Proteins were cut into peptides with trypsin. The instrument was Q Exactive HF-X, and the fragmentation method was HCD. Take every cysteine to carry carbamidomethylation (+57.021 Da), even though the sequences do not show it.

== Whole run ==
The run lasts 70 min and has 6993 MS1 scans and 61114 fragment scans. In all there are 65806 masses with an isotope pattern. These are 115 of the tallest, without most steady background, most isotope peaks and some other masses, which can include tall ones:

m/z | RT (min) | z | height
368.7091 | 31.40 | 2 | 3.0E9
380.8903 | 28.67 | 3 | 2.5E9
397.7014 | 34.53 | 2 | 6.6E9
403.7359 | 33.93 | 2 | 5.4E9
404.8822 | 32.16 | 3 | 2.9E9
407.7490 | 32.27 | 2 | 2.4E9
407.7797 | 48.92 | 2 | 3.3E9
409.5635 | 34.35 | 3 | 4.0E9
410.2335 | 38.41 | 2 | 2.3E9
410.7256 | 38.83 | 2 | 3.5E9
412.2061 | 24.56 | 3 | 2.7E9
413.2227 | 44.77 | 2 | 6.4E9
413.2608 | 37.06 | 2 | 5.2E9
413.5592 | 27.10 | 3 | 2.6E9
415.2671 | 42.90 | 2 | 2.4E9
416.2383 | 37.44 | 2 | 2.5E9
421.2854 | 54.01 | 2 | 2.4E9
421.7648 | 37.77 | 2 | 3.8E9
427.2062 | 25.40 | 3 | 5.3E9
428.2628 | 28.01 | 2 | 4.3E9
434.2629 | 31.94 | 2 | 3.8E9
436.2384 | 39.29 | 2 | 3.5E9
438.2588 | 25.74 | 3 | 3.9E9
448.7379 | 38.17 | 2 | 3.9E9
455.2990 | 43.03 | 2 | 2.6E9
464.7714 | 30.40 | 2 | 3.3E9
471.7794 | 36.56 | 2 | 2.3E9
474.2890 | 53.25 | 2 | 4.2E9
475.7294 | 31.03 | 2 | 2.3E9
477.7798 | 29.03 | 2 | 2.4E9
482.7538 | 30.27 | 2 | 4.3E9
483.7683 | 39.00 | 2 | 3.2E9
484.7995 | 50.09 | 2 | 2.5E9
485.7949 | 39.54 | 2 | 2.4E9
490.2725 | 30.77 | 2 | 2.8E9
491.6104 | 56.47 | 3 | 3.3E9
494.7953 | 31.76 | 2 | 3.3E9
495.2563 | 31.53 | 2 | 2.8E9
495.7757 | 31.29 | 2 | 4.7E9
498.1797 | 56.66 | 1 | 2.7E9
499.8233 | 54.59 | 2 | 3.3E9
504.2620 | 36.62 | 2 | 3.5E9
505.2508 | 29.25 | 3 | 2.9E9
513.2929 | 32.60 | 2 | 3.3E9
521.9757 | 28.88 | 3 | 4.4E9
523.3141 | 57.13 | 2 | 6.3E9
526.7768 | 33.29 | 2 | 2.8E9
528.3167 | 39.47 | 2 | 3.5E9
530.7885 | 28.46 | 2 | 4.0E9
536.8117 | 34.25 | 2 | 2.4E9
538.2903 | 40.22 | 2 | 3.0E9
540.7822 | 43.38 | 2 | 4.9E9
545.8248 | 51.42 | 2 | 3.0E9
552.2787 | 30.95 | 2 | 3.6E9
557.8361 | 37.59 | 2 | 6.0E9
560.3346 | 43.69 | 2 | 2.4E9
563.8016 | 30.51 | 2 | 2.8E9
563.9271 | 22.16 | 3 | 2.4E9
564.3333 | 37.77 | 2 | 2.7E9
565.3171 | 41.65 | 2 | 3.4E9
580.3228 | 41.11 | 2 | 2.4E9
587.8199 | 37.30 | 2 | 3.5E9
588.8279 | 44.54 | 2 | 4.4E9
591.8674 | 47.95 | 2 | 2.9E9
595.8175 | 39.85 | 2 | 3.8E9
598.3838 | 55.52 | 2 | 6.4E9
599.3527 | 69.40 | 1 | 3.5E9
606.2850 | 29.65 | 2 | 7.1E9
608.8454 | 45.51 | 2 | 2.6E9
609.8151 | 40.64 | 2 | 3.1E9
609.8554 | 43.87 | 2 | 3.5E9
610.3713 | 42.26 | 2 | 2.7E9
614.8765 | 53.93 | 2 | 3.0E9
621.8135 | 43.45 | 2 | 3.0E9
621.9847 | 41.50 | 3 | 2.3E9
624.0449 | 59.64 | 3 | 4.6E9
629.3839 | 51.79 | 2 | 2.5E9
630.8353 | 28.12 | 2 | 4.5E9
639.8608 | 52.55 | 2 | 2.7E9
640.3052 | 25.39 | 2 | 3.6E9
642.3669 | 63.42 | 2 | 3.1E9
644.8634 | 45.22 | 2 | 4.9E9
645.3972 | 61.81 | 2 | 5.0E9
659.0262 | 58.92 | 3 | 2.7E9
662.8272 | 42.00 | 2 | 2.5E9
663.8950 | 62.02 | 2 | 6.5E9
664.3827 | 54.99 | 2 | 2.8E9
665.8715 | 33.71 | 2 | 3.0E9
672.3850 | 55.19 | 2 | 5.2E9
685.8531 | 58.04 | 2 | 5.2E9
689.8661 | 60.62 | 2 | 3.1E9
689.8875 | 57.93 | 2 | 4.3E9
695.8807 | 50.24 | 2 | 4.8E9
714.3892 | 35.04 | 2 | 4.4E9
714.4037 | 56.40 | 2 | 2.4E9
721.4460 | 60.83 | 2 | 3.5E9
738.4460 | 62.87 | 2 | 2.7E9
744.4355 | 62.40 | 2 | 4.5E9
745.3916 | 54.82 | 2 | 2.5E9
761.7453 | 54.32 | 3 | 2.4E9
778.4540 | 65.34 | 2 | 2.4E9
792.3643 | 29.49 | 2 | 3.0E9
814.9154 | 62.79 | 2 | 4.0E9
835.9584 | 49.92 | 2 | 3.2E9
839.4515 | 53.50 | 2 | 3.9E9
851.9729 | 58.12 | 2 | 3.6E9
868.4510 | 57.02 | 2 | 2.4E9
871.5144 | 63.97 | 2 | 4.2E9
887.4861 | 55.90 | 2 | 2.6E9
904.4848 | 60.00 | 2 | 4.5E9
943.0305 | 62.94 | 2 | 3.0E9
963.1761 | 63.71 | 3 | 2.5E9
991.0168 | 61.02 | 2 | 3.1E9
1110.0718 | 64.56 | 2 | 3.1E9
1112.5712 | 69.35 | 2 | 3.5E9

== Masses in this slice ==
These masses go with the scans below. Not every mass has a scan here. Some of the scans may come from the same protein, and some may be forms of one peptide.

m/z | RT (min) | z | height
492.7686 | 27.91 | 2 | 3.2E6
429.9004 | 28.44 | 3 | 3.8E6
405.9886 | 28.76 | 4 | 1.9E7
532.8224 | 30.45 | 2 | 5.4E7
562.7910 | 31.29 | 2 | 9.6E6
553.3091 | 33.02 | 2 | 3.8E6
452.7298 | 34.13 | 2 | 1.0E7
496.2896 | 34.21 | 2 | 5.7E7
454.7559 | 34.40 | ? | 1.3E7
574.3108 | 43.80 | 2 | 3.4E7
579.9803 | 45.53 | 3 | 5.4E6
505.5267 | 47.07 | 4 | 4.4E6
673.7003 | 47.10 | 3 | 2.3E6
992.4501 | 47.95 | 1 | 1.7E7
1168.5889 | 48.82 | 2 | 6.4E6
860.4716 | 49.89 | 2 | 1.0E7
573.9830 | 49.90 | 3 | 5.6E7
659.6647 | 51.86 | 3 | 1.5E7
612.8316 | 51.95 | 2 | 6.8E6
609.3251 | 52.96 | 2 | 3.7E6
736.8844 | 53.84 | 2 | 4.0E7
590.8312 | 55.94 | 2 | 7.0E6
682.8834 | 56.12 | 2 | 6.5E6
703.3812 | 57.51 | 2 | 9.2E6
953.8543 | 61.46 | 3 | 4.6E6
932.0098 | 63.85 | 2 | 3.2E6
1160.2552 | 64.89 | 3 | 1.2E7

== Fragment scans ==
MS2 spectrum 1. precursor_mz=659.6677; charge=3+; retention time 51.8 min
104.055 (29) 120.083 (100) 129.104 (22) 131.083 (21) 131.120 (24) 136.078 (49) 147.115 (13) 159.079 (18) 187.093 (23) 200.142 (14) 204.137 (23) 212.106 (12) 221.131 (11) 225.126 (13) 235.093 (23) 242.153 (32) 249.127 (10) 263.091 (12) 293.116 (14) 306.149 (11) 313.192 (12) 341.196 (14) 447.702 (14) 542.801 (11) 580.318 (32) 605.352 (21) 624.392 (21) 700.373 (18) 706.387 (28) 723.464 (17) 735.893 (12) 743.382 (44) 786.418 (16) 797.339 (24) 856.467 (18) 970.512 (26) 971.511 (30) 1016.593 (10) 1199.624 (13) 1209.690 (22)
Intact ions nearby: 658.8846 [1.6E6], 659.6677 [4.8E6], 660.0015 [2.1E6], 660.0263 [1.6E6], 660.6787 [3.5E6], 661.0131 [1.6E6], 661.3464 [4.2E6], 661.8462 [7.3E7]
Leading candidate: MMNKYEPLNLYTNFAK (confidence 99%)
Peak identities:
104.055 (29)[immonium M] 120.083 (100)[immonium F] 129.104 (22)[y1-H2O] 131.083 (21)[?] 131.120 (24)[?] 136.078 (49)[immonium Y] 147.115 (13)[y1] 159.079 (18)[?] 187.093 (23)[?] 200.142 (14)[y2-H2O] 204.137 (23)[?] 212.106 (12)[?] 221.131 (11)[?] 225.126 (13)[?] 235.093 (23)[a2] 242.153 (32)[?] 249.127 (10)[?] 263.091 (12)[b2] 293.116 (14)[int YE] 306.149 (11)[?] 313.192 (12)[?] 341.196 (14)[?] 447.702 (14)[b7 2+] 542.801 (11)[?] 580.318 (32)[y5] 605.352 (21)[?] 624.392 (21)[?] 700.373 (18)[?] 706.387 (28)[?] 723.464 (17)[?] 735.893 (12)[?] 743.382 (44)[y6] 786.418 (16)[?] 797.339 (24)[b6] 856.467 (18)[y7] 970.512 (26)[y8] 971.511 (30)[?] 1016.593 (10)[?] 1199.624 (13)[?] 1209.690 (22)[?]
Likely also present: SAFTTASIDLGAHPEYLGK, charge 3, m/z 660.01; its peaks: b2 (159.079) | y2 (204.137) | b3 (306.149) | y6 (706.387) | y9 (971.511) | y11 (1199.624)

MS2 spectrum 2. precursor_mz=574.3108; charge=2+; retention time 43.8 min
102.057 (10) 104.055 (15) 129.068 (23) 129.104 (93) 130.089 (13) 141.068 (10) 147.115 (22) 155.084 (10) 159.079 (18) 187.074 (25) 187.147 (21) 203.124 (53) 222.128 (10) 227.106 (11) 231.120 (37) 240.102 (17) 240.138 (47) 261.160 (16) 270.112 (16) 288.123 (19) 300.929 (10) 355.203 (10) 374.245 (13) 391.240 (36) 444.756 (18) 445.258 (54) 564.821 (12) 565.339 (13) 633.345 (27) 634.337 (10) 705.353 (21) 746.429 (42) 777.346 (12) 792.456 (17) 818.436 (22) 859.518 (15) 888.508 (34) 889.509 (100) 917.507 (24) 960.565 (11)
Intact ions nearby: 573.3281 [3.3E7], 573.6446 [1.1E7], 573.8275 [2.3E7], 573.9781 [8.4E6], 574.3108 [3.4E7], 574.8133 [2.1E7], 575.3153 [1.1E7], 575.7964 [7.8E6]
Leading candidate: EQPEVFASIK (confidence 40%); else another sequence or form (confidence 60%)
Peak identities:
102.057 (10)[a1] 104.055 (15)[?] 129.068 (23)[?] 129.104 (93)[?] 130.089 (13)[y1-NH3] 141.068 (10)[?] 147.115 (22)[y1] 155.084 (10)[?] 159.079 (18)[?] 187.074 (25)[?] 187.147 (21)[?] 203.124 (53)[?] 222.128 (10)[?] 227.106 (11)[?] 231.120 (37)[?] 240.102 (17)[b2-H2O] 240.138 (47)[?] 261.160 (16)[?] 270.112 (16)[?] 288.123 (19)[?] 300.929 (10)[?] 355.203 (10)[?] 374.245 (13)[?] 391.240 (36)[?] 444.756 (18)[?] 445.258 (54)[?] 564.821 (12)[?] 565.339 (13)[y5] 633.345 (27)[?] 634.337 (10)[?] 705.353 (21)[?] 746.429 (42)[?] 777.346 (12)[?] 792.456 (17)[?] 818.436 (22)[?] 859.518 (15)[?] 888.508 (34)[?] 889.509 (100)[?] 917.507 (24)[?] 960.565 (11)[?]

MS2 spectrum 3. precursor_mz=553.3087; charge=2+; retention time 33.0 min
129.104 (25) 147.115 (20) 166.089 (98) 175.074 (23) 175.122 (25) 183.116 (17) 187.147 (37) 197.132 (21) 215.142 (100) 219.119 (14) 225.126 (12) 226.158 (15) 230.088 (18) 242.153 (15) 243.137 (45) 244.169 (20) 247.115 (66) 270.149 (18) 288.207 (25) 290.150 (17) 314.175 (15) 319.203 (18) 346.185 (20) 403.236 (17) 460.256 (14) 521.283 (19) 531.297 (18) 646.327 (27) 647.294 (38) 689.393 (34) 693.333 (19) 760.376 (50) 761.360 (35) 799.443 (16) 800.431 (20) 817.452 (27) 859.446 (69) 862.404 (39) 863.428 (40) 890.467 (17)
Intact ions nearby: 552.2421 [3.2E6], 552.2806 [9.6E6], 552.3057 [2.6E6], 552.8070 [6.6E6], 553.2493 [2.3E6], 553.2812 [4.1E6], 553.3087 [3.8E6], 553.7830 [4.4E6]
Leading candidate: SSLQEQIATK as its M+1 isotope (confidence 90%)
Peak identities:
129.104 (25)[y1-H2O] 147.115 (20)[y1] 166.089 (98)[?] 175.074 (23)[b2] 175.122 (25)[?] 183.116 (17)[?] 187.147 (37)[?] 197.132 (21)[?] 215.142 (100)[?] 219.119 (14)[?] 225.126 (12)[?] 226.158 (15)[?] 230.088 (18)[?] 242.153 (15)[?] 243.137 (45)[?] 244.169 (20)[?] 247.115 (66)[?] 270.149 (18)[b3-H2O] 288.207 (25)[?] 290.150 (17)[?] 314.175 (15)[?] 319.203 (18)[y3] 346.185 (20)[?] 403.236 (17)[?] 460.256 (14)[?] 521.283 (19)[?] 531.297 (18)[?] 646.327 (27)[?] 647.294 (38)[?] 689.393 (34)[y6] 693.333 (19)[?] 760.376 (50)[?] 761.360 (35)[?] 799.443 (16)[y7-H2O] 800.431 (20)[y7-NH3] 817.452 (27)[y7] 859.446 (69)[?] 862.404 (39)[?] 863.428 (40)[?] 890.467 (17)[?]

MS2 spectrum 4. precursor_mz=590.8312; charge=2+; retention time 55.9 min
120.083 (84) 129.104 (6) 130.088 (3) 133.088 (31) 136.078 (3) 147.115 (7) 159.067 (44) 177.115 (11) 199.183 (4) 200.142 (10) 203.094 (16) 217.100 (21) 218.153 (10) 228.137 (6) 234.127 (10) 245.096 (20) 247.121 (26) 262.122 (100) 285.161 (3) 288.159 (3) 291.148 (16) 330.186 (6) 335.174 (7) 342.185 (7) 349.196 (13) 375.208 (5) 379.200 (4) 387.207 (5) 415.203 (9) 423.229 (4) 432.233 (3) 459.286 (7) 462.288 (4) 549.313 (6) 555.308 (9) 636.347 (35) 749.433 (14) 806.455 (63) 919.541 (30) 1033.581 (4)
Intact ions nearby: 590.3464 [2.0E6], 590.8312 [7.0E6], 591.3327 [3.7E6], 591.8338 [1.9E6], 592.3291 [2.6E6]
Leading candidate: FNIGISSLMAK (confidence 99%)
Peak identities:
120.083 (84)[immonium F] 129.104 (6)[y1-H2O] 130.088 (3)[y1-NH3] 133.088 (31)[?] 136.078 (3)[?] 147.115 (7)[y1] 159.067 (44)[?] 177.115 (11)[?] 199.183 (4)[?] 200.142 (10)[y2-H2O] 203.094 (16)[?] 217.100 (21)[?] 218.153 (10)[y2] 228.137 (6)[int NI] 234.127 (10)[a2] 245.096 (20)[b2-NH3] 247.121 (26)[?] 262.122 (100)[b2] 285.161 (3)[int NIG] 288.159 (3)[int ISS] 291.148 (16)[?] 330.186 (6)[?] 335.174 (7)[?] 342.185 (7)[?] 349.196 (13)[y3] 375.208 (5)[b3] 379.200 (4)[?] 387.207 (5)[?] 415.203 (9)[b4-NH3] 423.229 (4)[?] 432.233 (3)[b4] 459.286 (7)[?] 462.288 (4)[?] 549.313 (6)[y5] 555.308 (9)[?] 636.347 (35)[y6] 749.433 (14)[y7] 806.455 (63)[y8] 919.541 (30)[y9] 1033.581 (4)[y10]

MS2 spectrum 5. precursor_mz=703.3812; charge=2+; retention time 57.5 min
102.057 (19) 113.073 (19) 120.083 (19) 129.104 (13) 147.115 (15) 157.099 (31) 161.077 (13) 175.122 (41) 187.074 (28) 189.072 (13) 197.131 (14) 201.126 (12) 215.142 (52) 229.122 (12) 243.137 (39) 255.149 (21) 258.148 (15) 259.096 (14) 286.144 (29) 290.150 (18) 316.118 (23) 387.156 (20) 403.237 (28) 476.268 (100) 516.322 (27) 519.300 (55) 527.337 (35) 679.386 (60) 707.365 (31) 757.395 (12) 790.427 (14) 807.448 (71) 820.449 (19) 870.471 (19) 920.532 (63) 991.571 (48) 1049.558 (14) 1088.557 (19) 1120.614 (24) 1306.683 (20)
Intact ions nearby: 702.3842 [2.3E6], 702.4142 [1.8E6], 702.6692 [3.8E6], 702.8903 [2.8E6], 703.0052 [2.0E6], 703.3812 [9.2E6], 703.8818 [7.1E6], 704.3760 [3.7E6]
Leading candidate: VGEEALQYLLDR (confidence 99%)
Peak identities:
102.057 (19)[immonium E] 113.073 (19)[?] 120.083 (19)[?] 129.104 (13)[a2] 147.115 (15)[?] 157.099 (31)[b2] 161.077 (13)[?] 175.122 (41)[y1] 187.074 (28)[int GE] 189.072 (13)[?] 197.131 (14)[?] 201.126 (12)[int LD-CO] 215.142 (52)[?] 229.122 (12)[int LD] 243.137 (39)[?] 255.149 (21)[?] 258.148 (15)[a3] 259.096 (14)[int EE] 286.144 (29)[b3] 290.150 (18)[y2] 316.118 (23)[int GEE] 387.156 (20)[int GEEA] 403.237 (28)[y3] 476.268 (100)[?] 516.322 (27)[y4] 519.300 (55)[?] 527.337 (35)[?] 679.386 (60)[y5] 707.365 (31)[?] 757.395 (12)[?] 790.427 (14)[y6-NH3] 807.448 (71)[y6] 820.449 (19)[?] 870.471 (19)[?] 920.532 (63)[y7] 991.571 (48)[y8] 1049.558 (14)[?] 1088.557 (19)[?] 1120.614 (24)[y9] 1306.683 (20)[y11]
Likely also present: ELLTQLGMPFQK, charge 2, m/z 702.89; its peaks: y1 (147.115) | b2 (243.137) | y4 (519.300) | y6 (707.365) | y7 (820.449) | y9 (1049.558)

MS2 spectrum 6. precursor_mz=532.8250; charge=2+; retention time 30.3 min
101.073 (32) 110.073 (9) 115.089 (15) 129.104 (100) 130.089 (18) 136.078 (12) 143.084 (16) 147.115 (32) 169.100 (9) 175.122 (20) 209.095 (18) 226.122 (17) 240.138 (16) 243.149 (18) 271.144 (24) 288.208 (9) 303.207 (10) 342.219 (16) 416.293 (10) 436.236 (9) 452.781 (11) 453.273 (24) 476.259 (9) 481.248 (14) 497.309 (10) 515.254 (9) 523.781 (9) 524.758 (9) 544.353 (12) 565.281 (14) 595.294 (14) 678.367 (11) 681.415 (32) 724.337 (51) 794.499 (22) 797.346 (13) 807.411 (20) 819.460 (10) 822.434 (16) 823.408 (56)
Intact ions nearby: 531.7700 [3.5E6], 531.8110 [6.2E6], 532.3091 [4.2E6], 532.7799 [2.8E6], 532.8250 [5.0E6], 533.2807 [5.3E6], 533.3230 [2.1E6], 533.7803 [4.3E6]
Leading candidate: AAQLHQLGVK (confidence 90%)
Peak identities:
101.073 (32)[immonium Q] 110.073 (9)[immonium H] 115.089 (15)[a2] 129.104 (100)[y1-H2O] 130.089 (18)[y1-NH3] 136.078 (12)[?] 143.084 (16)[b2] 147.115 (32)[y1] 169.100 (9)[?] 175.122 (20)[?] 209.095 (18)[?] 226.122 (17)[?] 240.138 (16)[?] 243.149 (18)[a3] 271.144 (24)[b3] 288.208 (9)[?] 303.207 (10)[y3] 342.219 (16)[?] 416.293 (10)[y4] 436.236 (9)[int HQLG] 452.781 (11)[?] 453.273 (24)[y8-NH3 2+] 476.259 (9)[?] 481.248 (14)[?] 497.309 (10)[?] 515.254 (9)[?] 523.781 (9)[?] 524.758 (9)[?] 544.353 (12)[y5] 565.281 (14)[?] 595.294 (14)[?] 678.367 (11)[?] 681.415 (32)[y6] 724.337 (51)[?] 794.499 (22)[y7] 797.346 (13)[?] 807.411 (20)[?] 819.460 (10)[b8] 822.434 (16)[?] 823.408 (56)[?]

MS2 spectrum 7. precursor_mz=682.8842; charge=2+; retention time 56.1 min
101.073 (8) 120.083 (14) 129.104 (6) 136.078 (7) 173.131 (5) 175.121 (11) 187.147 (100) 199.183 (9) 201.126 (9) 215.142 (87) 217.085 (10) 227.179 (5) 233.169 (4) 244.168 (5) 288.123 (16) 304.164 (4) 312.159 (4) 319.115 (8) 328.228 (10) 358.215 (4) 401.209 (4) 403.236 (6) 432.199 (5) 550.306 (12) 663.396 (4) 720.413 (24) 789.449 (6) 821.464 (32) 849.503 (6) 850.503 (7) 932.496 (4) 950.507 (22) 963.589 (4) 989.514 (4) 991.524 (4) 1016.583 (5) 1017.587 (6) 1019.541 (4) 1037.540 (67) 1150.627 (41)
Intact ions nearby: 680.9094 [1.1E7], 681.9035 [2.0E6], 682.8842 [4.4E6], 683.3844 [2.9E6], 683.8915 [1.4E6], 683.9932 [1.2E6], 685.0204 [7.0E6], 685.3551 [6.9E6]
Leading candidate: TLLSETGLFVER (confidence 99%)
Peak identities:
101.073 (8)[?] 120.083 (14)[immonium F] 129.104 (6)[?] 136.078 (7)[?] 173.131 (5)[int LS-CO] 175.121 (11)[y1] 187.147 (100)[a2] 199.183 (9)[int LL-CO] 201.126 (9)[int LS] 215.142 (87)[b2] 217.085 (10)[int SE] 227.179 (5)[int LL] 233.169 (4)[?] 244.168 (5)[?] 288.123 (16)[int ETG] 304.164 (4)[y2] 312.159 (4)[?] 319.115 (8)[?] 328.228 (10)[b3] 358.215 (4)[?] 401.209 (4)[int ETGL] 403.236 (6)[y3] 432.199 (5)[?] 550.306 (12)[y4] 663.396 (4)[y5] 720.413 (24)[y6] 789.449 (6)[?] 821.464 (32)[y7] 849.503 (6)[?] 850.503 (7)[?] 932.496 (4)[y8-H2O] 950.507 (22)[y8] 963.589 (4)[?] 989.514 (4)[?] 991.524 (4)[?] 1016.583 (5)[?] 1017.587 (6)[?] 1019.541 (4)[?] 1037.540 (67)[y9] 1150.627 (41)[y10]

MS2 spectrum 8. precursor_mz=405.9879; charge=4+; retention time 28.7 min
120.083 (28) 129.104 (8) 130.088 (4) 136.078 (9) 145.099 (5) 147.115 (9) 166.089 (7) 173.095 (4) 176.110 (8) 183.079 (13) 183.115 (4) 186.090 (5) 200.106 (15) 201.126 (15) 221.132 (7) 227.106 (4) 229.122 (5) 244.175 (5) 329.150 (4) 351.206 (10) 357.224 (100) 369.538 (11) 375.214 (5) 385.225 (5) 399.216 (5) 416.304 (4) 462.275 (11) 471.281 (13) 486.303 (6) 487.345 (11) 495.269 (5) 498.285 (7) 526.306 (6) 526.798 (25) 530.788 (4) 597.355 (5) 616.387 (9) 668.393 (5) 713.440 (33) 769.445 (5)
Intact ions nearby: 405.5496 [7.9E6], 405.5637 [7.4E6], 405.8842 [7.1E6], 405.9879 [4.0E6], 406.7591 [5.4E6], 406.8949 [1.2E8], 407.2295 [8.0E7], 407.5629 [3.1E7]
Leading candidate: unknown

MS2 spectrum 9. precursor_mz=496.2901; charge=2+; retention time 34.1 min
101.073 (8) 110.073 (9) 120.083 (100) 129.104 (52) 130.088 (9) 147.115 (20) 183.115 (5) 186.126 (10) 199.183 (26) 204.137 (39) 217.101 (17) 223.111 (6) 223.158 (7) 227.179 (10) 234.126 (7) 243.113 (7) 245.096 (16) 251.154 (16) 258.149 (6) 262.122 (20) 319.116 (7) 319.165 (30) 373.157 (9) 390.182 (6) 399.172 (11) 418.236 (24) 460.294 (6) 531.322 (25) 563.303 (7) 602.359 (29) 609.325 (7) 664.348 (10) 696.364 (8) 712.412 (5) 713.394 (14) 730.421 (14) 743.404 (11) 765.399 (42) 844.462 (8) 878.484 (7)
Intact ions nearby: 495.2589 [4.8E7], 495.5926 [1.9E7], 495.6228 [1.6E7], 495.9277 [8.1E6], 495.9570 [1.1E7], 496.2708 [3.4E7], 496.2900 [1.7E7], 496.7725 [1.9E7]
Leading candidate: ILTTYQPR (confidence 99%)
Peak identities:
101.073 (8)[immonium Q] 110.073 (9)[?] 120.083 (100)[?] 129.104 (52)[?] 130.088 (9)[?] 147.115 (20)[?] 183.115 (5)[?] 186.126 (10)[?] 199.183 (26)[a2] 204.137 (39)[?] 217.101 (17)[?] 223.111 (6)[?] 223.158 (7)[?] 227.179 (10)[b2] 234.126 (7)[?] 243.113 (7)[?] 245.096 (16)[?] 251.154 (16)[?] 258.149 (6)[?] 262.122 (20)[?] 319.116 (7)[?] 319.165 (30)[?] 373.157 (9)[?] 390.182 (6)[?] 399.172 (11)[?] 418.236 (24)[?] 460.294 (6)[?] 531.322 (25)[?] 563.303 (7)[y4] 602.359 (29)[?] 609.325 (7)[?] 664.348 (10)[y5] 696.364 (8)[?] 712.412 (5)[?] 713.394 (14)[?] 730.421 (14)[?] 743.404 (11)[?] 765.399 (42)[y6] 844.462 (8)[?] 878.484 (7)[y7]
Likely also present: FNQALVDGK, charge 2, m/z 496.27; its peaks: y1 (147.115) | y2 (204.137) | b2 (262.122) | y3 (319.165) | b3 (390.182) | y4 (418.236) | y5 (531.322) | y6 (602.359) | y7 (730.421) | y8 (844.462)

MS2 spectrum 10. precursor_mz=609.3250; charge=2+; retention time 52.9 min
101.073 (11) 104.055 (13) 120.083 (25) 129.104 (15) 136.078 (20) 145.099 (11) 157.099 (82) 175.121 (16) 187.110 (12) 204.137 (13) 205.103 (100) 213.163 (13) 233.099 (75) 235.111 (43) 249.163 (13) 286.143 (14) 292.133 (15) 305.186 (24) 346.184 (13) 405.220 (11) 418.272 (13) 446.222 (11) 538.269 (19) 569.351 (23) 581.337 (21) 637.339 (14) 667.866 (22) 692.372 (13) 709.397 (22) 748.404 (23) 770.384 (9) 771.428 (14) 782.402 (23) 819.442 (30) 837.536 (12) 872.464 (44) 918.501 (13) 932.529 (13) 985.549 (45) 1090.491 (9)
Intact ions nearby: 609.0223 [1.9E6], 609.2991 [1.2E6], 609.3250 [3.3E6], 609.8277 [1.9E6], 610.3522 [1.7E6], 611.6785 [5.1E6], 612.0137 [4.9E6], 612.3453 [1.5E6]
Leading candidate: TMLYQYLTGK (confidence 99%)
Peak identities:
101.073 (11)[immonium Q] 104.055 (13)[immonium M] 120.083 (25)[?] 129.104 (15)[y1-H2O] 136.078 (20)[immonium Y] 145.099 (11)[?] 157.099 (82)[?] 175.121 (16)[?] 187.110 (12)[y2-NH3] 204.137 (13)[y2] 205.103 (100)[a2] 213.163 (13)[?] 233.099 (75)[b2] 235.111 (43)[?] 249.163 (13)[?] 286.143 (14)[?] 292.133 (15)[int YQ] 305.186 (24)[y3] 346.184 (13)[b3] 405.220 (11)[int LYQ] 418.272 (13)[y4] 446.222 (11)[?] 538.269 (19)[?] 569.351 (23)[?] 581.337 (21)[y5] 637.339 (14)[?] 667.866 (22)[?] 692.372 (13)[y6-NH3] 709.397 (22)[y6] 748.404 (23)[?] 770.384 (9)[?] 771.428 (14)[?] 782.402 (23)[?] 819.442 (30)[?] 837.536 (12)[?] 872.464 (44)[y7] 918.501 (13)[?] 932.529 (13)[?] 985.549 (45)[y8] 1090.491 (9)[?]

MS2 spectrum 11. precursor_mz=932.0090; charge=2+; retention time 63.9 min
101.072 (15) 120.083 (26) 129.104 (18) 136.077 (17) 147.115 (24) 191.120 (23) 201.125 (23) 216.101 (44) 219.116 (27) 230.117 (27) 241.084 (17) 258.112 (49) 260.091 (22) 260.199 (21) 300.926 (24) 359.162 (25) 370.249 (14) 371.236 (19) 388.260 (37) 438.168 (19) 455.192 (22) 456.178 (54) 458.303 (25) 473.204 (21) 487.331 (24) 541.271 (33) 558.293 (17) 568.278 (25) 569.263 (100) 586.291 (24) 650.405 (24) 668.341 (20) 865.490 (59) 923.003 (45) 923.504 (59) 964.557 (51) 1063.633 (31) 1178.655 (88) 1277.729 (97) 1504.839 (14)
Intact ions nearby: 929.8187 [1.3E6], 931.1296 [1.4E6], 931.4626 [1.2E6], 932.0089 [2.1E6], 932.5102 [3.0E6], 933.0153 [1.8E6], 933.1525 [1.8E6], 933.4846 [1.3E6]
Leading candidate: QETNIVDVVSQYVQLK (confidence 99%)
Peak identities:
101.072 (15)[a1] 120.083 (26)[?] 129.104 (18)[y1-H2O] 136.077 (17)[immonium Y] 147.115 (24)[y1] 191.120 (23)[?] 201.125 (23)[?] 216.101 (44)[int TN] 219.116 (27)[?] 230.117 (27)[a2] 241.084 (17)[b2-NH3] 258.112 (49)[b2] 260.091 (22)[?] 260.199 (21)[y2] 300.926 (24)[?] 359.162 (25)[b3] 370.249 (14)[y3-H2O] 371.236 (19)[y3-NH3] 388.260 (37)[y3] 438.168 (19)[?] 455.192 (22)[b4-H2O] 456.178 (54)[b4-NH3] 458.303 (25)[?] 473.204 (21)[b4] 487.331 (24)[y4] 541.271 (33)[?] 558.293 (17)[a5] 568.278 (25)[b5-H2O] 569.263 (100)[b5-NH3] 586.291 (24)[b5] 650.405 (24)[y5] 668.341 (20)[b6-NH3] 865.490 (59)[y7] 923.003 (45)[parent-H2O 2+] 923.504 (59)[parent-NH3 2+] 964.557 (51)[y8] 1063.633 (31)[y9] 1178.655 (88)[y10] 1277.729 (97)[y11] 1504.839 (14)[y13]

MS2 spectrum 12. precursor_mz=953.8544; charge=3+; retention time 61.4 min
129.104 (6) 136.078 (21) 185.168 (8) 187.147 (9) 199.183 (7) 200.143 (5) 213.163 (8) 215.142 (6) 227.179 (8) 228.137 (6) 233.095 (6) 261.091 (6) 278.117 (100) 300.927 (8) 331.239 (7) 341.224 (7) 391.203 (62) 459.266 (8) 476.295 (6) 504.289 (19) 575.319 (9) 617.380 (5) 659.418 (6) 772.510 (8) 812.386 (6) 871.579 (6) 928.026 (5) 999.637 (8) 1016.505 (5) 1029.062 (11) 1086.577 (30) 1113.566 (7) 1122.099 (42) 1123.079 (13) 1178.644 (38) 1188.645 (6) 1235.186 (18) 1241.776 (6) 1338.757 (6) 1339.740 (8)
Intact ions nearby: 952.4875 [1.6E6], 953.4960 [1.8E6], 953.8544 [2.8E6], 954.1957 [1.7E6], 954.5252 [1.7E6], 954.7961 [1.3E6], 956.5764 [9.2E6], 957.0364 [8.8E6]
Leading candidate: unknown

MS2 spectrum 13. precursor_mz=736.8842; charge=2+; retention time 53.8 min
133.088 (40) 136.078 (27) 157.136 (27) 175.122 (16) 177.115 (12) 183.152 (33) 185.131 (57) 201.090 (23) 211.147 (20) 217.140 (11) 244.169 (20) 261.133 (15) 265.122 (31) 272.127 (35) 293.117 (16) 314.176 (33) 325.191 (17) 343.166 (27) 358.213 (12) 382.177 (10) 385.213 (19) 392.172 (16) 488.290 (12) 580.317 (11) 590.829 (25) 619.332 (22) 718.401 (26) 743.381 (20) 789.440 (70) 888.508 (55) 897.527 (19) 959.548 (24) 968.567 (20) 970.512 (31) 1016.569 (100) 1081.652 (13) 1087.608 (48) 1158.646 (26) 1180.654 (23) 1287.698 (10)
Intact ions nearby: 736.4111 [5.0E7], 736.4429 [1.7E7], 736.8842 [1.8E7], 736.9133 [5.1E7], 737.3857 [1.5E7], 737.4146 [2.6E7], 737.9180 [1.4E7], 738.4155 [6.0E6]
Against scan 1, this peptide measures about 504.23 Da lighter. Recurring here: scan 1's y5, y6 and y8. Shifted by that mass: scan 1's b6 to 293.117 (b2 here).
Leading candidate: YEPLNLYTNFAK (confidence 90%)
Peak identities:
133.088 (40)[?] 136.078 (27)[immonium Y] 157.136 (27)[?] 175.122 (16)[?] 177.115 (12)[?] 183.152 (33)[?] 185.131 (57)[?] 201.090 (23)[?] 211.147 (20)[?] 217.140 (11)[?] 244.169 (20)[?] 261.133 (15)[?] 265.122 (31)[a2] 272.127 (35)[?] 293.117 (16)[b2] 314.176 (33)[?] 325.191 (17)[?] 343.166 (27)[?] 358.213 (12)[?] 382.177 (10)[?] 385.213 (19)[?] 392.172 (16)[?] 488.290 (12)[?] 580.317 (11)[y5] 590.829 (25)[y10 2+] 619.332 (22)[?] 718.401 (26)[?] 743.381 (20)[y6] 789.440 (70)[?] 888.508 (55)[?] 897.527 (19)[?] 959.548 (24)[?] 968.567 (20)[?] 970.512 (31)[y8] 1016.569 (100)[?] 1081.652 (13)[?] 1087.608 (48)[?] 1158.646 (26)[?] 1180.654 (23)[y10] 1287.698 (10)[?]
Likely also present: IAEAAGAVAVMALER, charge 2, m/z 736.41; its peaks: y1 (175.122) | b2 (185.131) | b3 (314.176) | b4 (385.213) | y4 (488.290) | y5 (619.332) | y6 (718.401) | y7 (789.440) | y8 (888.508) | y9 (959.548) | y10 (1016.569) | y11 (1087.608) | y12 (1158.646) | y13 (1287.698)

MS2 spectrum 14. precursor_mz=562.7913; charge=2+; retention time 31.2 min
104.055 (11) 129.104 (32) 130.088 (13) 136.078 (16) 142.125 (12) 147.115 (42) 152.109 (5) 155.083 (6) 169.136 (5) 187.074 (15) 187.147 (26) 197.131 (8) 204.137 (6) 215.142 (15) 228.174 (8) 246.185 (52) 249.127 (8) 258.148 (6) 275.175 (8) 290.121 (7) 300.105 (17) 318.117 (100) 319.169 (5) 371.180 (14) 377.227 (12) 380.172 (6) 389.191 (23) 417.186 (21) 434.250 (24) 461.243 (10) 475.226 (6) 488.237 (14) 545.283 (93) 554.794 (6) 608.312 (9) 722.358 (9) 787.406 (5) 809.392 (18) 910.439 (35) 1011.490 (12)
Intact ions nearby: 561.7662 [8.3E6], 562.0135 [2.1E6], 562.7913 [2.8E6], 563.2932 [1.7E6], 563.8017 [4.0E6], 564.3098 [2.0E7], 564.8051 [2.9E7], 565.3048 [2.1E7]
Leading candidate: LTTSNFGEQK (confidence 99%)
Peak identities:
104.055 (11)[?] 129.104 (32)[y1-H2O] 130.088 (13)[y1-NH3] 136.078 (16)[?] 142.125 (12)[?] 147.115 (42)[y1] 152.109 (5)[?] 155.083 (6)[?] 169.136 (5)[?] 187.074 (15)[?] 187.147 (26)[a2] 197.131 (8)[b2-H2O] 204.137 (6)[?] 215.142 (15)[b2] 228.174 (8)[?] 246.185 (52)[?] 249.127 (8)[?] 258.148 (6)[y2-NH3] 275.175 (8)[y2] 290.121 (7)[?] 300.105 (17)[?] 318.117 (100)[?] 319.169 (5)[?] 371.180 (14)[?] 377.227 (12)[?] 380.172 (6)[?] 389.191 (23)[?] 417.186 (21)[?] 434.250 (24)[?] 461.243 (10)[y4] 475.226 (6)[?] 488.237 (14)[?] 545.283 (93)[?] 554.794 (6)[?] 608.312 (9)[y5] 722.358 (9)[y6] 787.406 (5)[?] 809.392 (18)[y7] 910.439 (35)[y8] 1011.490 (12)[y9]

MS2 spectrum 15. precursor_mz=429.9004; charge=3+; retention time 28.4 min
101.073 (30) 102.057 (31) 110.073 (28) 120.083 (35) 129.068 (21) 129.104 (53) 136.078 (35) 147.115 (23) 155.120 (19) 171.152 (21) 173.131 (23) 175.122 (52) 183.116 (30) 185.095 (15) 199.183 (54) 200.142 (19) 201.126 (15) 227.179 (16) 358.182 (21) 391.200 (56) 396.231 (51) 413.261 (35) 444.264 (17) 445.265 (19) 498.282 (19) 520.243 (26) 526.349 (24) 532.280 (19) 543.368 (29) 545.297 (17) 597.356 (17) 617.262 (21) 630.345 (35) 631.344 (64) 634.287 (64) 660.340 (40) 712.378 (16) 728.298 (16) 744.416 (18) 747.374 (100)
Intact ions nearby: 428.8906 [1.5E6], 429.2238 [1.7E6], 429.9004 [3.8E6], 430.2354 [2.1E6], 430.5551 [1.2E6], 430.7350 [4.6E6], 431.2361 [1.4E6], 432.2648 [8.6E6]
Leading candidate: KGINLQNESER (confidence 75%); else another sequence or form (confidence 25%)
Peak identities:
101.073 (30)[?] 102.057 (31)[?] 110.073 (28)[?] 120.083 (35)[?] 129.068 (21)[?] 129.104 (53)[?] 136.078 (35)[?] 147.115 (23)[?] 155.120 (19)[?] 171.152 (21)[?] 173.131 (23)[?] 175.122 (52)[y1] 183.116 (30)[?] 185.095 (15)[?] 199.183 (54)[?] 200.142 (19)[?] 201.126 (15)[?] 227.179 (16)[?] 358.182 (21)[?] 391.200 (56)[y3] 396.231 (51)[b4-NH3] 413.261 (35)[?] 444.264 (17)[?] 445.265 (19)[?] 498.282 (19)[?] 520.243 (26)[y4] 526.349 (24)[?] 532.280 (19)[?] 543.368 (29)[?] 545.297 (17)[?] 597.356 (17)[?] 617.262 (21)[y5-NH3] 630.345 (35)[?] 631.344 (64)[?] 634.287 (64)[y5] 660.340 (40)[?] 712.378 (16)[?] 728.298 (16)[?] 744.416 (18)[?] 747.374 (100)[?]

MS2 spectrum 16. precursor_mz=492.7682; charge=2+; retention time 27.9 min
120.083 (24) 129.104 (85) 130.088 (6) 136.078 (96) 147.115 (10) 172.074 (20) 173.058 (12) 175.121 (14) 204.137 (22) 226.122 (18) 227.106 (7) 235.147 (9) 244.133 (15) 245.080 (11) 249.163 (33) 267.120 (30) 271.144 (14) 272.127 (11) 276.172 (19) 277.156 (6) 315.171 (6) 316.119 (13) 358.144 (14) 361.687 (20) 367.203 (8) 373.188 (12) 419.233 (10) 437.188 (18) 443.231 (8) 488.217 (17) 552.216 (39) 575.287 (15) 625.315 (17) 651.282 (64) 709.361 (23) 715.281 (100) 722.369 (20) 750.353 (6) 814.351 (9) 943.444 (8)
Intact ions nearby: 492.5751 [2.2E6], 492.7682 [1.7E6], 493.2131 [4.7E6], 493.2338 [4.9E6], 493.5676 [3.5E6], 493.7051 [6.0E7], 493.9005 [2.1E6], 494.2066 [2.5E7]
Leading candidate: FKENVYGK (confidence 99%)
Peak identities:
120.083 (24)[immonium F] 129.104 (85)[y1-H2O] 130.088 (6)[y1-NH3] 136.078 (96)[immonium Y] 147.115 (10)[y1] 172.074 (20)[?] 173.058 (12)[?] 175.121 (14)[?] 204.137 (22)[y2] 226.122 (18)[?] 227.106 (7)[?] 235.147 (9)[?] 244.133 (15)[?] 245.080 (11)[?] 249.163 (33)[?] 267.120 (30)[?] 271.144 (14)[?] 272.127 (11)[?] 276.172 (19)[b2] 277.156 (6)[?] 315.171 (6)[?] 316.119 (13)[?] 358.144 (14)[?] 361.687 (20)[?] 367.203 (8)[y3] 373.188 (12)[?] 419.233 (10)[y7 2+] 437.188 (18)[?] 443.231 (8)[?] 488.217 (17)[?] 552.216 (39)[?] 575.287 (15)[?] 625.315 (17)[?] 651.282 (64)[?] 709.361 (23)[y6] 715.281 (100)[?] 722.369 (20)[?] 750.353 (6)[?] 814.351 (9)[?] 943.444 (8)[?]
Likely also present: NGVYDM[Oxidation]DR, charge 2, m/z 493.21; its peaks: b2 (172.074) | y1 (175.121) | b3 (271.144) | y3 (437.188) | y4 (552.216) | y5 (715.281) | y6 (814.351)

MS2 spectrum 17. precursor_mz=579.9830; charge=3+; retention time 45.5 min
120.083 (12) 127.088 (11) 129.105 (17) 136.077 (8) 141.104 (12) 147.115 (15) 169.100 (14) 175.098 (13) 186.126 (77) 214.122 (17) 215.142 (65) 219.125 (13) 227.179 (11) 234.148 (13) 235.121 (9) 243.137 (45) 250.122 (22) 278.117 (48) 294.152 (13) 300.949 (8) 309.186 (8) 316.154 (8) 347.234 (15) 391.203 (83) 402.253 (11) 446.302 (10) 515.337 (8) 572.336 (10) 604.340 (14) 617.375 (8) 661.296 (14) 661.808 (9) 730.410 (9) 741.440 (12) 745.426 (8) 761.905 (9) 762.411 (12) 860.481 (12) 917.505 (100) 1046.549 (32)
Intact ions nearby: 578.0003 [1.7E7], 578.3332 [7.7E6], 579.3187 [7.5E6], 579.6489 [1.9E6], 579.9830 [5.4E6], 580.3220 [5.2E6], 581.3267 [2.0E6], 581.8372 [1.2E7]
Leading candidate: NVSDLPHINEPIIM[Oxidation]K as its M+2 isotope (confidence 80%); else another sequence or form (confidence 20%)
Peak identities:
120.083 (12)[?] 127.088 (11)[?] 129.105 (17)[y1-H2O] 136.077 (8)[?] 141.104 (12)[?] 147.115 (15)[y1] 169.100 (14)[?] 175.098 (13)[?] 186.126 (77)[a2] 214.122 (17)[b2] 215.142 (65)[?] 219.125 (13)[?] 227.179 (11)[?] 234.148 (13)[?] 235.121 (9)[?] 243.137 (45)[?] 250.122 (22)[?] 278.117 (48)[?] 294.152 (13)[y2] 300.949 (8)[?] 309.186 (8)[y5 2+] 316.154 (8)[?] 347.234 (15)[?] 391.203 (83)[?] 402.253 (11)[?] 446.302 (10)[?] 515.337 (8)[?] 572.336 (10)[y10-CH4SO 2+] 604.340 (14)[y10 2+] 617.375 (8)[y5] 661.296 (14)[?] 661.808 (9)[?] 730.410 (9)[?] 741.440 (12)[?] 745.426 (8)[?] 761.905 (9)[y13 2+] 762.411 (12)[y13 2+ iso1] 860.481 (12)[y7] 917.505 (100)[?] 1046.549 (32)[?]

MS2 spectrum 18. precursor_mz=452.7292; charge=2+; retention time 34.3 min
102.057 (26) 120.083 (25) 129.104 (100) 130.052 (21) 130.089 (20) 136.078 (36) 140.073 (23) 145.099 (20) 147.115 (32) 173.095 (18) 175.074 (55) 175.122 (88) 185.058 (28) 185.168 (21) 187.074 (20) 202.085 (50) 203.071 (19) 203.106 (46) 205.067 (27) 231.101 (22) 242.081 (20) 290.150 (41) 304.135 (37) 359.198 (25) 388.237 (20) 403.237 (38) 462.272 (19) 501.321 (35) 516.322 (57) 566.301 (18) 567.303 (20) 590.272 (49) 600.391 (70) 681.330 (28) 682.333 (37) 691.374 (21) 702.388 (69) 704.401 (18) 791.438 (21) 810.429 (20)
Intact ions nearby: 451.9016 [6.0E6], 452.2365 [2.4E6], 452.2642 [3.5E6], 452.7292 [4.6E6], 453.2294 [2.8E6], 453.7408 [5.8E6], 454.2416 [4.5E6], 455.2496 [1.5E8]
Leading candidate: DSGELLDR (confidence 99%)
Peak identities:
102.057 (26)[immonium E] 120.083 (25)[?] 129.104 (100)[?] 130.052 (21)[?] 130.089 (20)[?] 136.078 (36)[?] 140.073 (23)[?] 145.099 (20)[?] 147.115 (32)[?] 173.095 (18)[?] 175.074 (55)[a2] 175.122 (88)[y1] 185.058 (28)[b2-H2O] 185.168 (21)[?] 187.074 (20)[?] 202.085 (50)[?] 203.071 (19)[b2] 203.106 (46)[?] 205.067 (27)[?] 231.101 (22)[?] 242.081 (20)[b3-H2O] 290.150 (41)[y2] 304.135 (37)[?] 359.198 (25)[?] 388.237 (20)[?] 403.237 (38)[y3] 462.272 (19)[?] 501.321 (35)[?] 516.322 (57)[y4] 566.301 (18)[?] 567.303 (20)[?] 590.272 (49)[?] 600.391 (70)[?] 681.330 (28)[?] 682.333 (37)[?] 691.374 (21)[?] 702.388 (69)[y6] 704.401 (18)[?] 791.438 (21)[?] 810.429 (20)[?]

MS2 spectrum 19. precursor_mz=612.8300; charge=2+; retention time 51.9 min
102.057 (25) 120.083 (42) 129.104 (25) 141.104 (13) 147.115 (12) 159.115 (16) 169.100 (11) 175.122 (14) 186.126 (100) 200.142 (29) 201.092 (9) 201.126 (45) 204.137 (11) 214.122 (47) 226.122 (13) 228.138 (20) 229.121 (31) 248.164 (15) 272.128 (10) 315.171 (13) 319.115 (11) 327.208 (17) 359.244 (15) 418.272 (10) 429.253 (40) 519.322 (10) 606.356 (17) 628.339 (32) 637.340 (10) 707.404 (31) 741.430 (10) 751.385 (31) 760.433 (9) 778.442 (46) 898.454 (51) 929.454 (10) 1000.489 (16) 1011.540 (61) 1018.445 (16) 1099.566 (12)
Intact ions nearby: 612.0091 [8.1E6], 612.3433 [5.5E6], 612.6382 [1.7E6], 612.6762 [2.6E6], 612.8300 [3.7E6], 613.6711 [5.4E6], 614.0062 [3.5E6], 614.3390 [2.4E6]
Leading candidate: NVLFNYDLAR (confidence 99%)
Peak identities:
102.057 (25)[?] 120.083 (42)[immonium F] 129.104 (25)[?] 141.104 (13)[?] 147.115 (12)[?] 159.115 (16)[?] 169.100 (11)[?] 175.122 (14)[y1] 186.126 (100)[a2] 200.142 (29)[?] 201.092 (9)[?] 201.126 (45)[int DL-CO] 204.137 (11)[?] 214.122 (47)[b2] 226.122 (13)[?] 228.138 (20)[?] 229.121 (31)[int DL] 248.164 (15)[?] 272.128 (10)[?] 315.171 (13)[?] 319.115 (11)[?] 327.208 (17)[b3] 359.244 (15)[y3] 418.272 (10)[?] 429.253 (40)[?] 519.322 (10)[?] 606.356 (17)[?] 628.339 (32)[?] 637.340 (10)[y5] 707.404 (31)[?] 741.430 (10)[?] 751.385 (31)[b6] 760.433 (9)[?] 778.442 (46)[?] 898.454 (51)[y7] 929.454 (10)[?] 1000.489 (16)[?] 1011.540 (61)[y8] 1018.445 (16)[?] 1099.566 (12)[?]
Likely also present: ANKAELIESVATSTGLTK, charge 3, m/z 611.68; its peaks: y1 (147.115) | y2 (248.164) | y4 (418.272) | y5 (519.322) | y6 (606.356) | y7 (707.404) | y8 (778.442)

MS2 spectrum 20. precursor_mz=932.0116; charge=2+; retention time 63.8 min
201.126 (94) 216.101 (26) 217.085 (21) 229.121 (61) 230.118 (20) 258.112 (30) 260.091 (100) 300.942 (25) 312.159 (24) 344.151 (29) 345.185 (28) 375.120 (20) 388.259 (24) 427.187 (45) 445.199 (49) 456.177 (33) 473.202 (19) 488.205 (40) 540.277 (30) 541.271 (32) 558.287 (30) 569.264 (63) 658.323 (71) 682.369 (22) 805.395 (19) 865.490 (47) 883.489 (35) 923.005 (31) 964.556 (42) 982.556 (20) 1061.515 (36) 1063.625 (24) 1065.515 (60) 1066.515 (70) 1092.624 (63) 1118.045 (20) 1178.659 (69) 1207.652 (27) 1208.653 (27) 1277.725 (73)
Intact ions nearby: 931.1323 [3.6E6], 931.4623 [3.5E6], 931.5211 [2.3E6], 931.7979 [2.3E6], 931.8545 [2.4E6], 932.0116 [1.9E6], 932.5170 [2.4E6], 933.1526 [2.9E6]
The same precursor as scan 11 and at about the same time. Recurring here: that scan's b2, b4, y3, y7, y8, y9, y10 and y11.
Leading candidate: QETNIVDVVSQYVQLK (confidence 99%)
Peak identities:
201.126 (94)[?] 216.101 (26)[?] 217.085 (21)[?] 229.121 (61)[?] 230.118 (20)[a2] 258.112 (30)[b2] 260.091 (100)[?] 300.942 (25)[?] 312.159 (24)[?] 344.151 (29)[?] 345.185 (28)[?] 375.120 (20)[?] 388.259 (24)[y3] 427.187 (45)[?] 445.199 (49)[?] 456.177 (33)[b4-NH3] 473.202 (19)[b4] 488.205 (40)[?] 540.277 (30)[?] 541.271 (32)[?] 558.287 (30)[?] 569.264 (63)[b5-NH3] 658.323 (71)[?] 682.369 (22)[?] 805.395 (19)[?] 865.490 (47)[y7] 883.489 (35)[?] 923.005 (31)[parent-H2O 2+] 964.556 (42)[y8] 982.556 (20)[?] 1061.515 (36)[?] 1063.625 (24)[y9] 1065.515 (60)[?] 1066.515 (70)[?] 1092.624 (63)[?] 1118.045 (20)[?] 1178.659 (69)[y10] 1207.652 (27)[?] 1208.653 (27)[?] 1277.725 (73)[y11]

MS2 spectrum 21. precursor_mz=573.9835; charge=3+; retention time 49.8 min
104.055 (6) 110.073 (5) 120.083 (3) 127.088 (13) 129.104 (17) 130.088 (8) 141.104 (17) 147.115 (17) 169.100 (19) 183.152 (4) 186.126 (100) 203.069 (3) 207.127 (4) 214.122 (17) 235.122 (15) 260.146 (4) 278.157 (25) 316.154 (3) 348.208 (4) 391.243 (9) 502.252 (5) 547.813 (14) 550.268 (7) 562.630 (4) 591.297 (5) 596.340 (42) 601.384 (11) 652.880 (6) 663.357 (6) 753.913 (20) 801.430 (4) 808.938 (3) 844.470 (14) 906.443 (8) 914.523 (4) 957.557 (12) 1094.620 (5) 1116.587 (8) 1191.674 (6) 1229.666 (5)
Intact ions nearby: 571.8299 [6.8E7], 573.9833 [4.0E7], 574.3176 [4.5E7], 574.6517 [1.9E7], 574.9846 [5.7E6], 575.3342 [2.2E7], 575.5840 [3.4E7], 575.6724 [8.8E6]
Leading candidate: NVSDLPHINEPIIMK (confidence 99%)
Peak identities:
104.055 (6)[immonium M] 110.073 (5)[immonium H] 120.083 (3)[?] 127.088 (13)[?] 129.104 (17)[y1-H2O] 130.088 (8)[y1-NH3] 141.104 (17)[?] 147.115 (17)[y1] 169.100 (19)[?] 183.152 (4)[?] 186.126 (100)[a2] 203.069 (3)[int SD] 207.127 (4)[int PH-CO] 214.122 (17)[b2] 235.122 (15)[int PH] 260.146 (4)[y2-H2O] 278.157 (25)[y2] 316.154 (3)[int SDL] 348.208 (4)[int LPH] 391.243 (9)[y3] 502.252 (5)[?] 547.813 (14)[y9 2+] 550.268 (7)[?] 562.630 (4)[?] 591.297 (5)[int PHINE] 596.340 (42)[y10 2+] 601.384 (11)[y5] 652.880 (6)[y11 2+] 663.357 (6)[?] 753.913 (20)[y13 2+] 801.430 (4)[?] 808.938 (3)[?] 844.470 (14)[y7] 906.443 (8)[?] 914.523 (4)[?] 957.557 (12)[y8] 1094.620 (5)[y9] 1116.587 (8)[?] 1191.674 (6)[y10] 1229.666 (5)[?]

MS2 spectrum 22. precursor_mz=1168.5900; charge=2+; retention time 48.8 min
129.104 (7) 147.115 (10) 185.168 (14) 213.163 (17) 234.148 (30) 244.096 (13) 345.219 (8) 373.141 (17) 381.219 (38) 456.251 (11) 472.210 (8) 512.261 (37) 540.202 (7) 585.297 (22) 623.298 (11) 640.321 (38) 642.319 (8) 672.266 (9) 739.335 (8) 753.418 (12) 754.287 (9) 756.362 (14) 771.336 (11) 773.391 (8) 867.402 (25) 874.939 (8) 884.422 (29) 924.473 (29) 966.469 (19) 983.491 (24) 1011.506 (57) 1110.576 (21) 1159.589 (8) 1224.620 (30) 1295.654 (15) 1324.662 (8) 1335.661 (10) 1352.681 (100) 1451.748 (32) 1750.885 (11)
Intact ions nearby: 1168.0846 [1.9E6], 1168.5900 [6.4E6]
Leading candidate: IVDQEGNQVGANVSGNIQMFSK as its M+1 isotope (confidence 99%)
Peak identities:
129.104 (7)[y1-H2O] 147.115 (10)[y1] 185.168 (14)[a2] 213.163 (17)[b2] 234.148 (30)[y2] 244.096 (13)[int DQ] 345.219 (8)[?] 373.141 (17)[int DQE] 381.219 (38)[y3] 456.251 (11)[b4] 472.210 (8)[int VDQE] 512.261 (37)[y4] 540.202 (7)[?] 585.297 (22)[b5] 623.298 (11)[y5-NH3] 640.321 (38)[y5] 642.319 (8)[b6] 672.266 (9)[?] 739.335 (8)[b7-NH3] 753.418 (12)[?] 754.287 (9)[?] 756.362 (14)[b7] 771.336 (11)[?] 773.391 (8)[?] 867.402 (25)[b8-NH3] 874.939 (8)[?] 884.422 (29)[b8] 924.473 (29)[y8] 966.469 (19)[b9-NH3] 983.491 (24)[b9] 1011.506 (57)[y9] 1110.576 (21)[y10] 1159.589 (8)[?] 1224.620 (30)[y11] 1295.654 (15)[y12] 1324.662 (8)[b13] 1335.661 (10)[y13-NH3] 1352.681 (100)[y13] 1451.748 (32)[y14] 1750.885 (11)[y17]

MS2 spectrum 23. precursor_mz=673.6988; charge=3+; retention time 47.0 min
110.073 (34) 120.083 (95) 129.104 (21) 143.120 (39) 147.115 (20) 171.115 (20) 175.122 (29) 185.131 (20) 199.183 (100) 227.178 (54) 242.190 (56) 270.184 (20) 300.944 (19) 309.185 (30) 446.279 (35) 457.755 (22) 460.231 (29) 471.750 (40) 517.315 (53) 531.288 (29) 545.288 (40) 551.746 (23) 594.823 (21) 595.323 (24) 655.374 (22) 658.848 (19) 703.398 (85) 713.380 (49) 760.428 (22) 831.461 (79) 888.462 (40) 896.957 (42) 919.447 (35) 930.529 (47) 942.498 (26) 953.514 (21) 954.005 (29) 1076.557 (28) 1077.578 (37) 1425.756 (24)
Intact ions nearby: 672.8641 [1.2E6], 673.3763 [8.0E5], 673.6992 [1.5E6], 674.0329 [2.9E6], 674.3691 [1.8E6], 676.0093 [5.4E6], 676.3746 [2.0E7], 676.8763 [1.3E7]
Leading candidate: ILETHPNHFVQWASLAR (confidence 99%)
Peak identities:
110.073 (34)[immonium H] 120.083 (95)[immonium F] 129.104 (21)[?] 143.120 (39)[?] 147.115 (20)[?] 171.115 (20)[?] 175.122 (29)[y1] 185.131 (20)[int LA] 199.183 (100)[a2] 227.178 (54)[b2] 242.190 (56)[?] 270.184 (20)[?] 300.944 (19)[?] 309.185 (30)[?] 446.279 (35)[y4] 457.755 (22)[?] 460.231 (29)[?] 471.750 (40)[b8 2+] 517.315 (53)[y5] 531.288 (29)[?] 545.288 (40)[b9 2+] 551.746 (23)[?] 594.823 (21)[b10 2+] 595.323 (24)[b10 2+ iso1] 655.374 (22)[?] 658.848 (19)[b11 2+] 703.398 (85)[y6] 713.380 (49)[y12 2+] 760.428 (22)[?] 831.461 (79)[y7] 888.462 (40)[?] 896.957 (42)[y15 2+] 919.447 (35)[?] 930.529 (47)[y8] 942.498 (26)[b8] 953.514 (21)[y16 2+] 954.005 (29)[?] 1076.557 (28)[?] 1077.578 (37)[?] 1425.756 (24)[y12]

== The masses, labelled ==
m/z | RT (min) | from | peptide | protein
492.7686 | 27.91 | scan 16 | FKENVYGK | Acetate--CoA ligase (A0A7Z8D253)
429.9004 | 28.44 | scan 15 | KGINLQNESER (uncertain) | dnaG, if the peptide is right
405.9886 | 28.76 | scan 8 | unlabelled | -
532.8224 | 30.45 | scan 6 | AAQLHQLGVK | Acetate--CoA ligase (A0A7Z8D253)
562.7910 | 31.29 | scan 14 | LTTSNFGEQK | dnaG
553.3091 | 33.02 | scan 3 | SSLQEQIATK as its M+1 isotope | dnaG
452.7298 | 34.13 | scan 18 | DSGELLDR | dnaG
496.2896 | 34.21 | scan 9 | ILTTYQPR | Acetate--CoA ligase (A0A7Z8D253)
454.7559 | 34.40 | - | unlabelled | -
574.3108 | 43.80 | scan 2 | EQPEVFASIK (only a guess) | Acetate--CoA ligase (A0A7Z8D253), if the peptide is right
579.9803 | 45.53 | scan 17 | NVSDLPHINEPIIM[Oxidation]K as its M+2 isotope (uncertain) | Acetate--CoA ligase (A0A7Z8D253), if the peptide is right
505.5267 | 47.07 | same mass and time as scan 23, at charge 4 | ILETHPNHFVQWASLAR | Acetate--CoA ligase (A0A7Z8D253)
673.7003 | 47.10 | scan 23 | ILETHPNHFVQWASLAR | Acetate--CoA ligase (A0A7Z8D253)
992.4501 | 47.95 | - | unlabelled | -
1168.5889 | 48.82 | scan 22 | IVDQEGNQVGANVSGNIQMFSK as its M+1 isotope | Acetate--CoA ligase (A0A7Z8D253)
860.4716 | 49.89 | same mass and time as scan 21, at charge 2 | NVSDLPHINEPIIMK | Acetate--CoA ligase (A0A7Z8D253)
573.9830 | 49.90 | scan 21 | NVSDLPHINEPIIMK | Acetate--CoA ligase (A0A7Z8D253)
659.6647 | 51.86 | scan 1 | MMNKYEPLNLYTNFAK | Acetate--CoA ligase (A0A7Z8D253)
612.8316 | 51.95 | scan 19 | NVLFNYDLAR | dnaG
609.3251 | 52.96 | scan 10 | TMLYQYLTGK | dnaG
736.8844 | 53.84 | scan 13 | YEPLNLYTNFAK | Acetate--CoA ligase (A0A7Z8D253)
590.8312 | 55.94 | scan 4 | FNIGISSLMAK | Acetate--CoA ligase (A0A7Z8D253)
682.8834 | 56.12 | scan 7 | TLLSETGLFVER | dnaG
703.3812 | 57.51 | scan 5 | VGEEALQYLLDR | dnaG
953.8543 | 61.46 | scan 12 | unlabelled | -
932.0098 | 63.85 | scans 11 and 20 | QETNIVDVVSQYVQLK | dnaG
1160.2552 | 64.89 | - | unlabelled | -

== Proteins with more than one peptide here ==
- Scans 1, 4, 6, 9, 13, 16, 21, 22 and 23: 9 peptides of Acetate--CoA ligase (CKN69_03055, A0A7Z8D253). These scans cover residues 1-16, 55-64, 217-227, 245-269, 349-370, 383-390 and 469-483 of its 507 residues. Scans 2 and 17 may belong here too.
- Scans 3, 5, 7, 10, 11, 14, 18, 19 and 20: 8 peptides of DNA primase (dnaG, A0A7Z8G463). These scans cover residues 15-30, 101-110, 138-149, 169-178, 183-202, 252-261 and 590-599 of its 631 residues. Scan 15 may belong here too.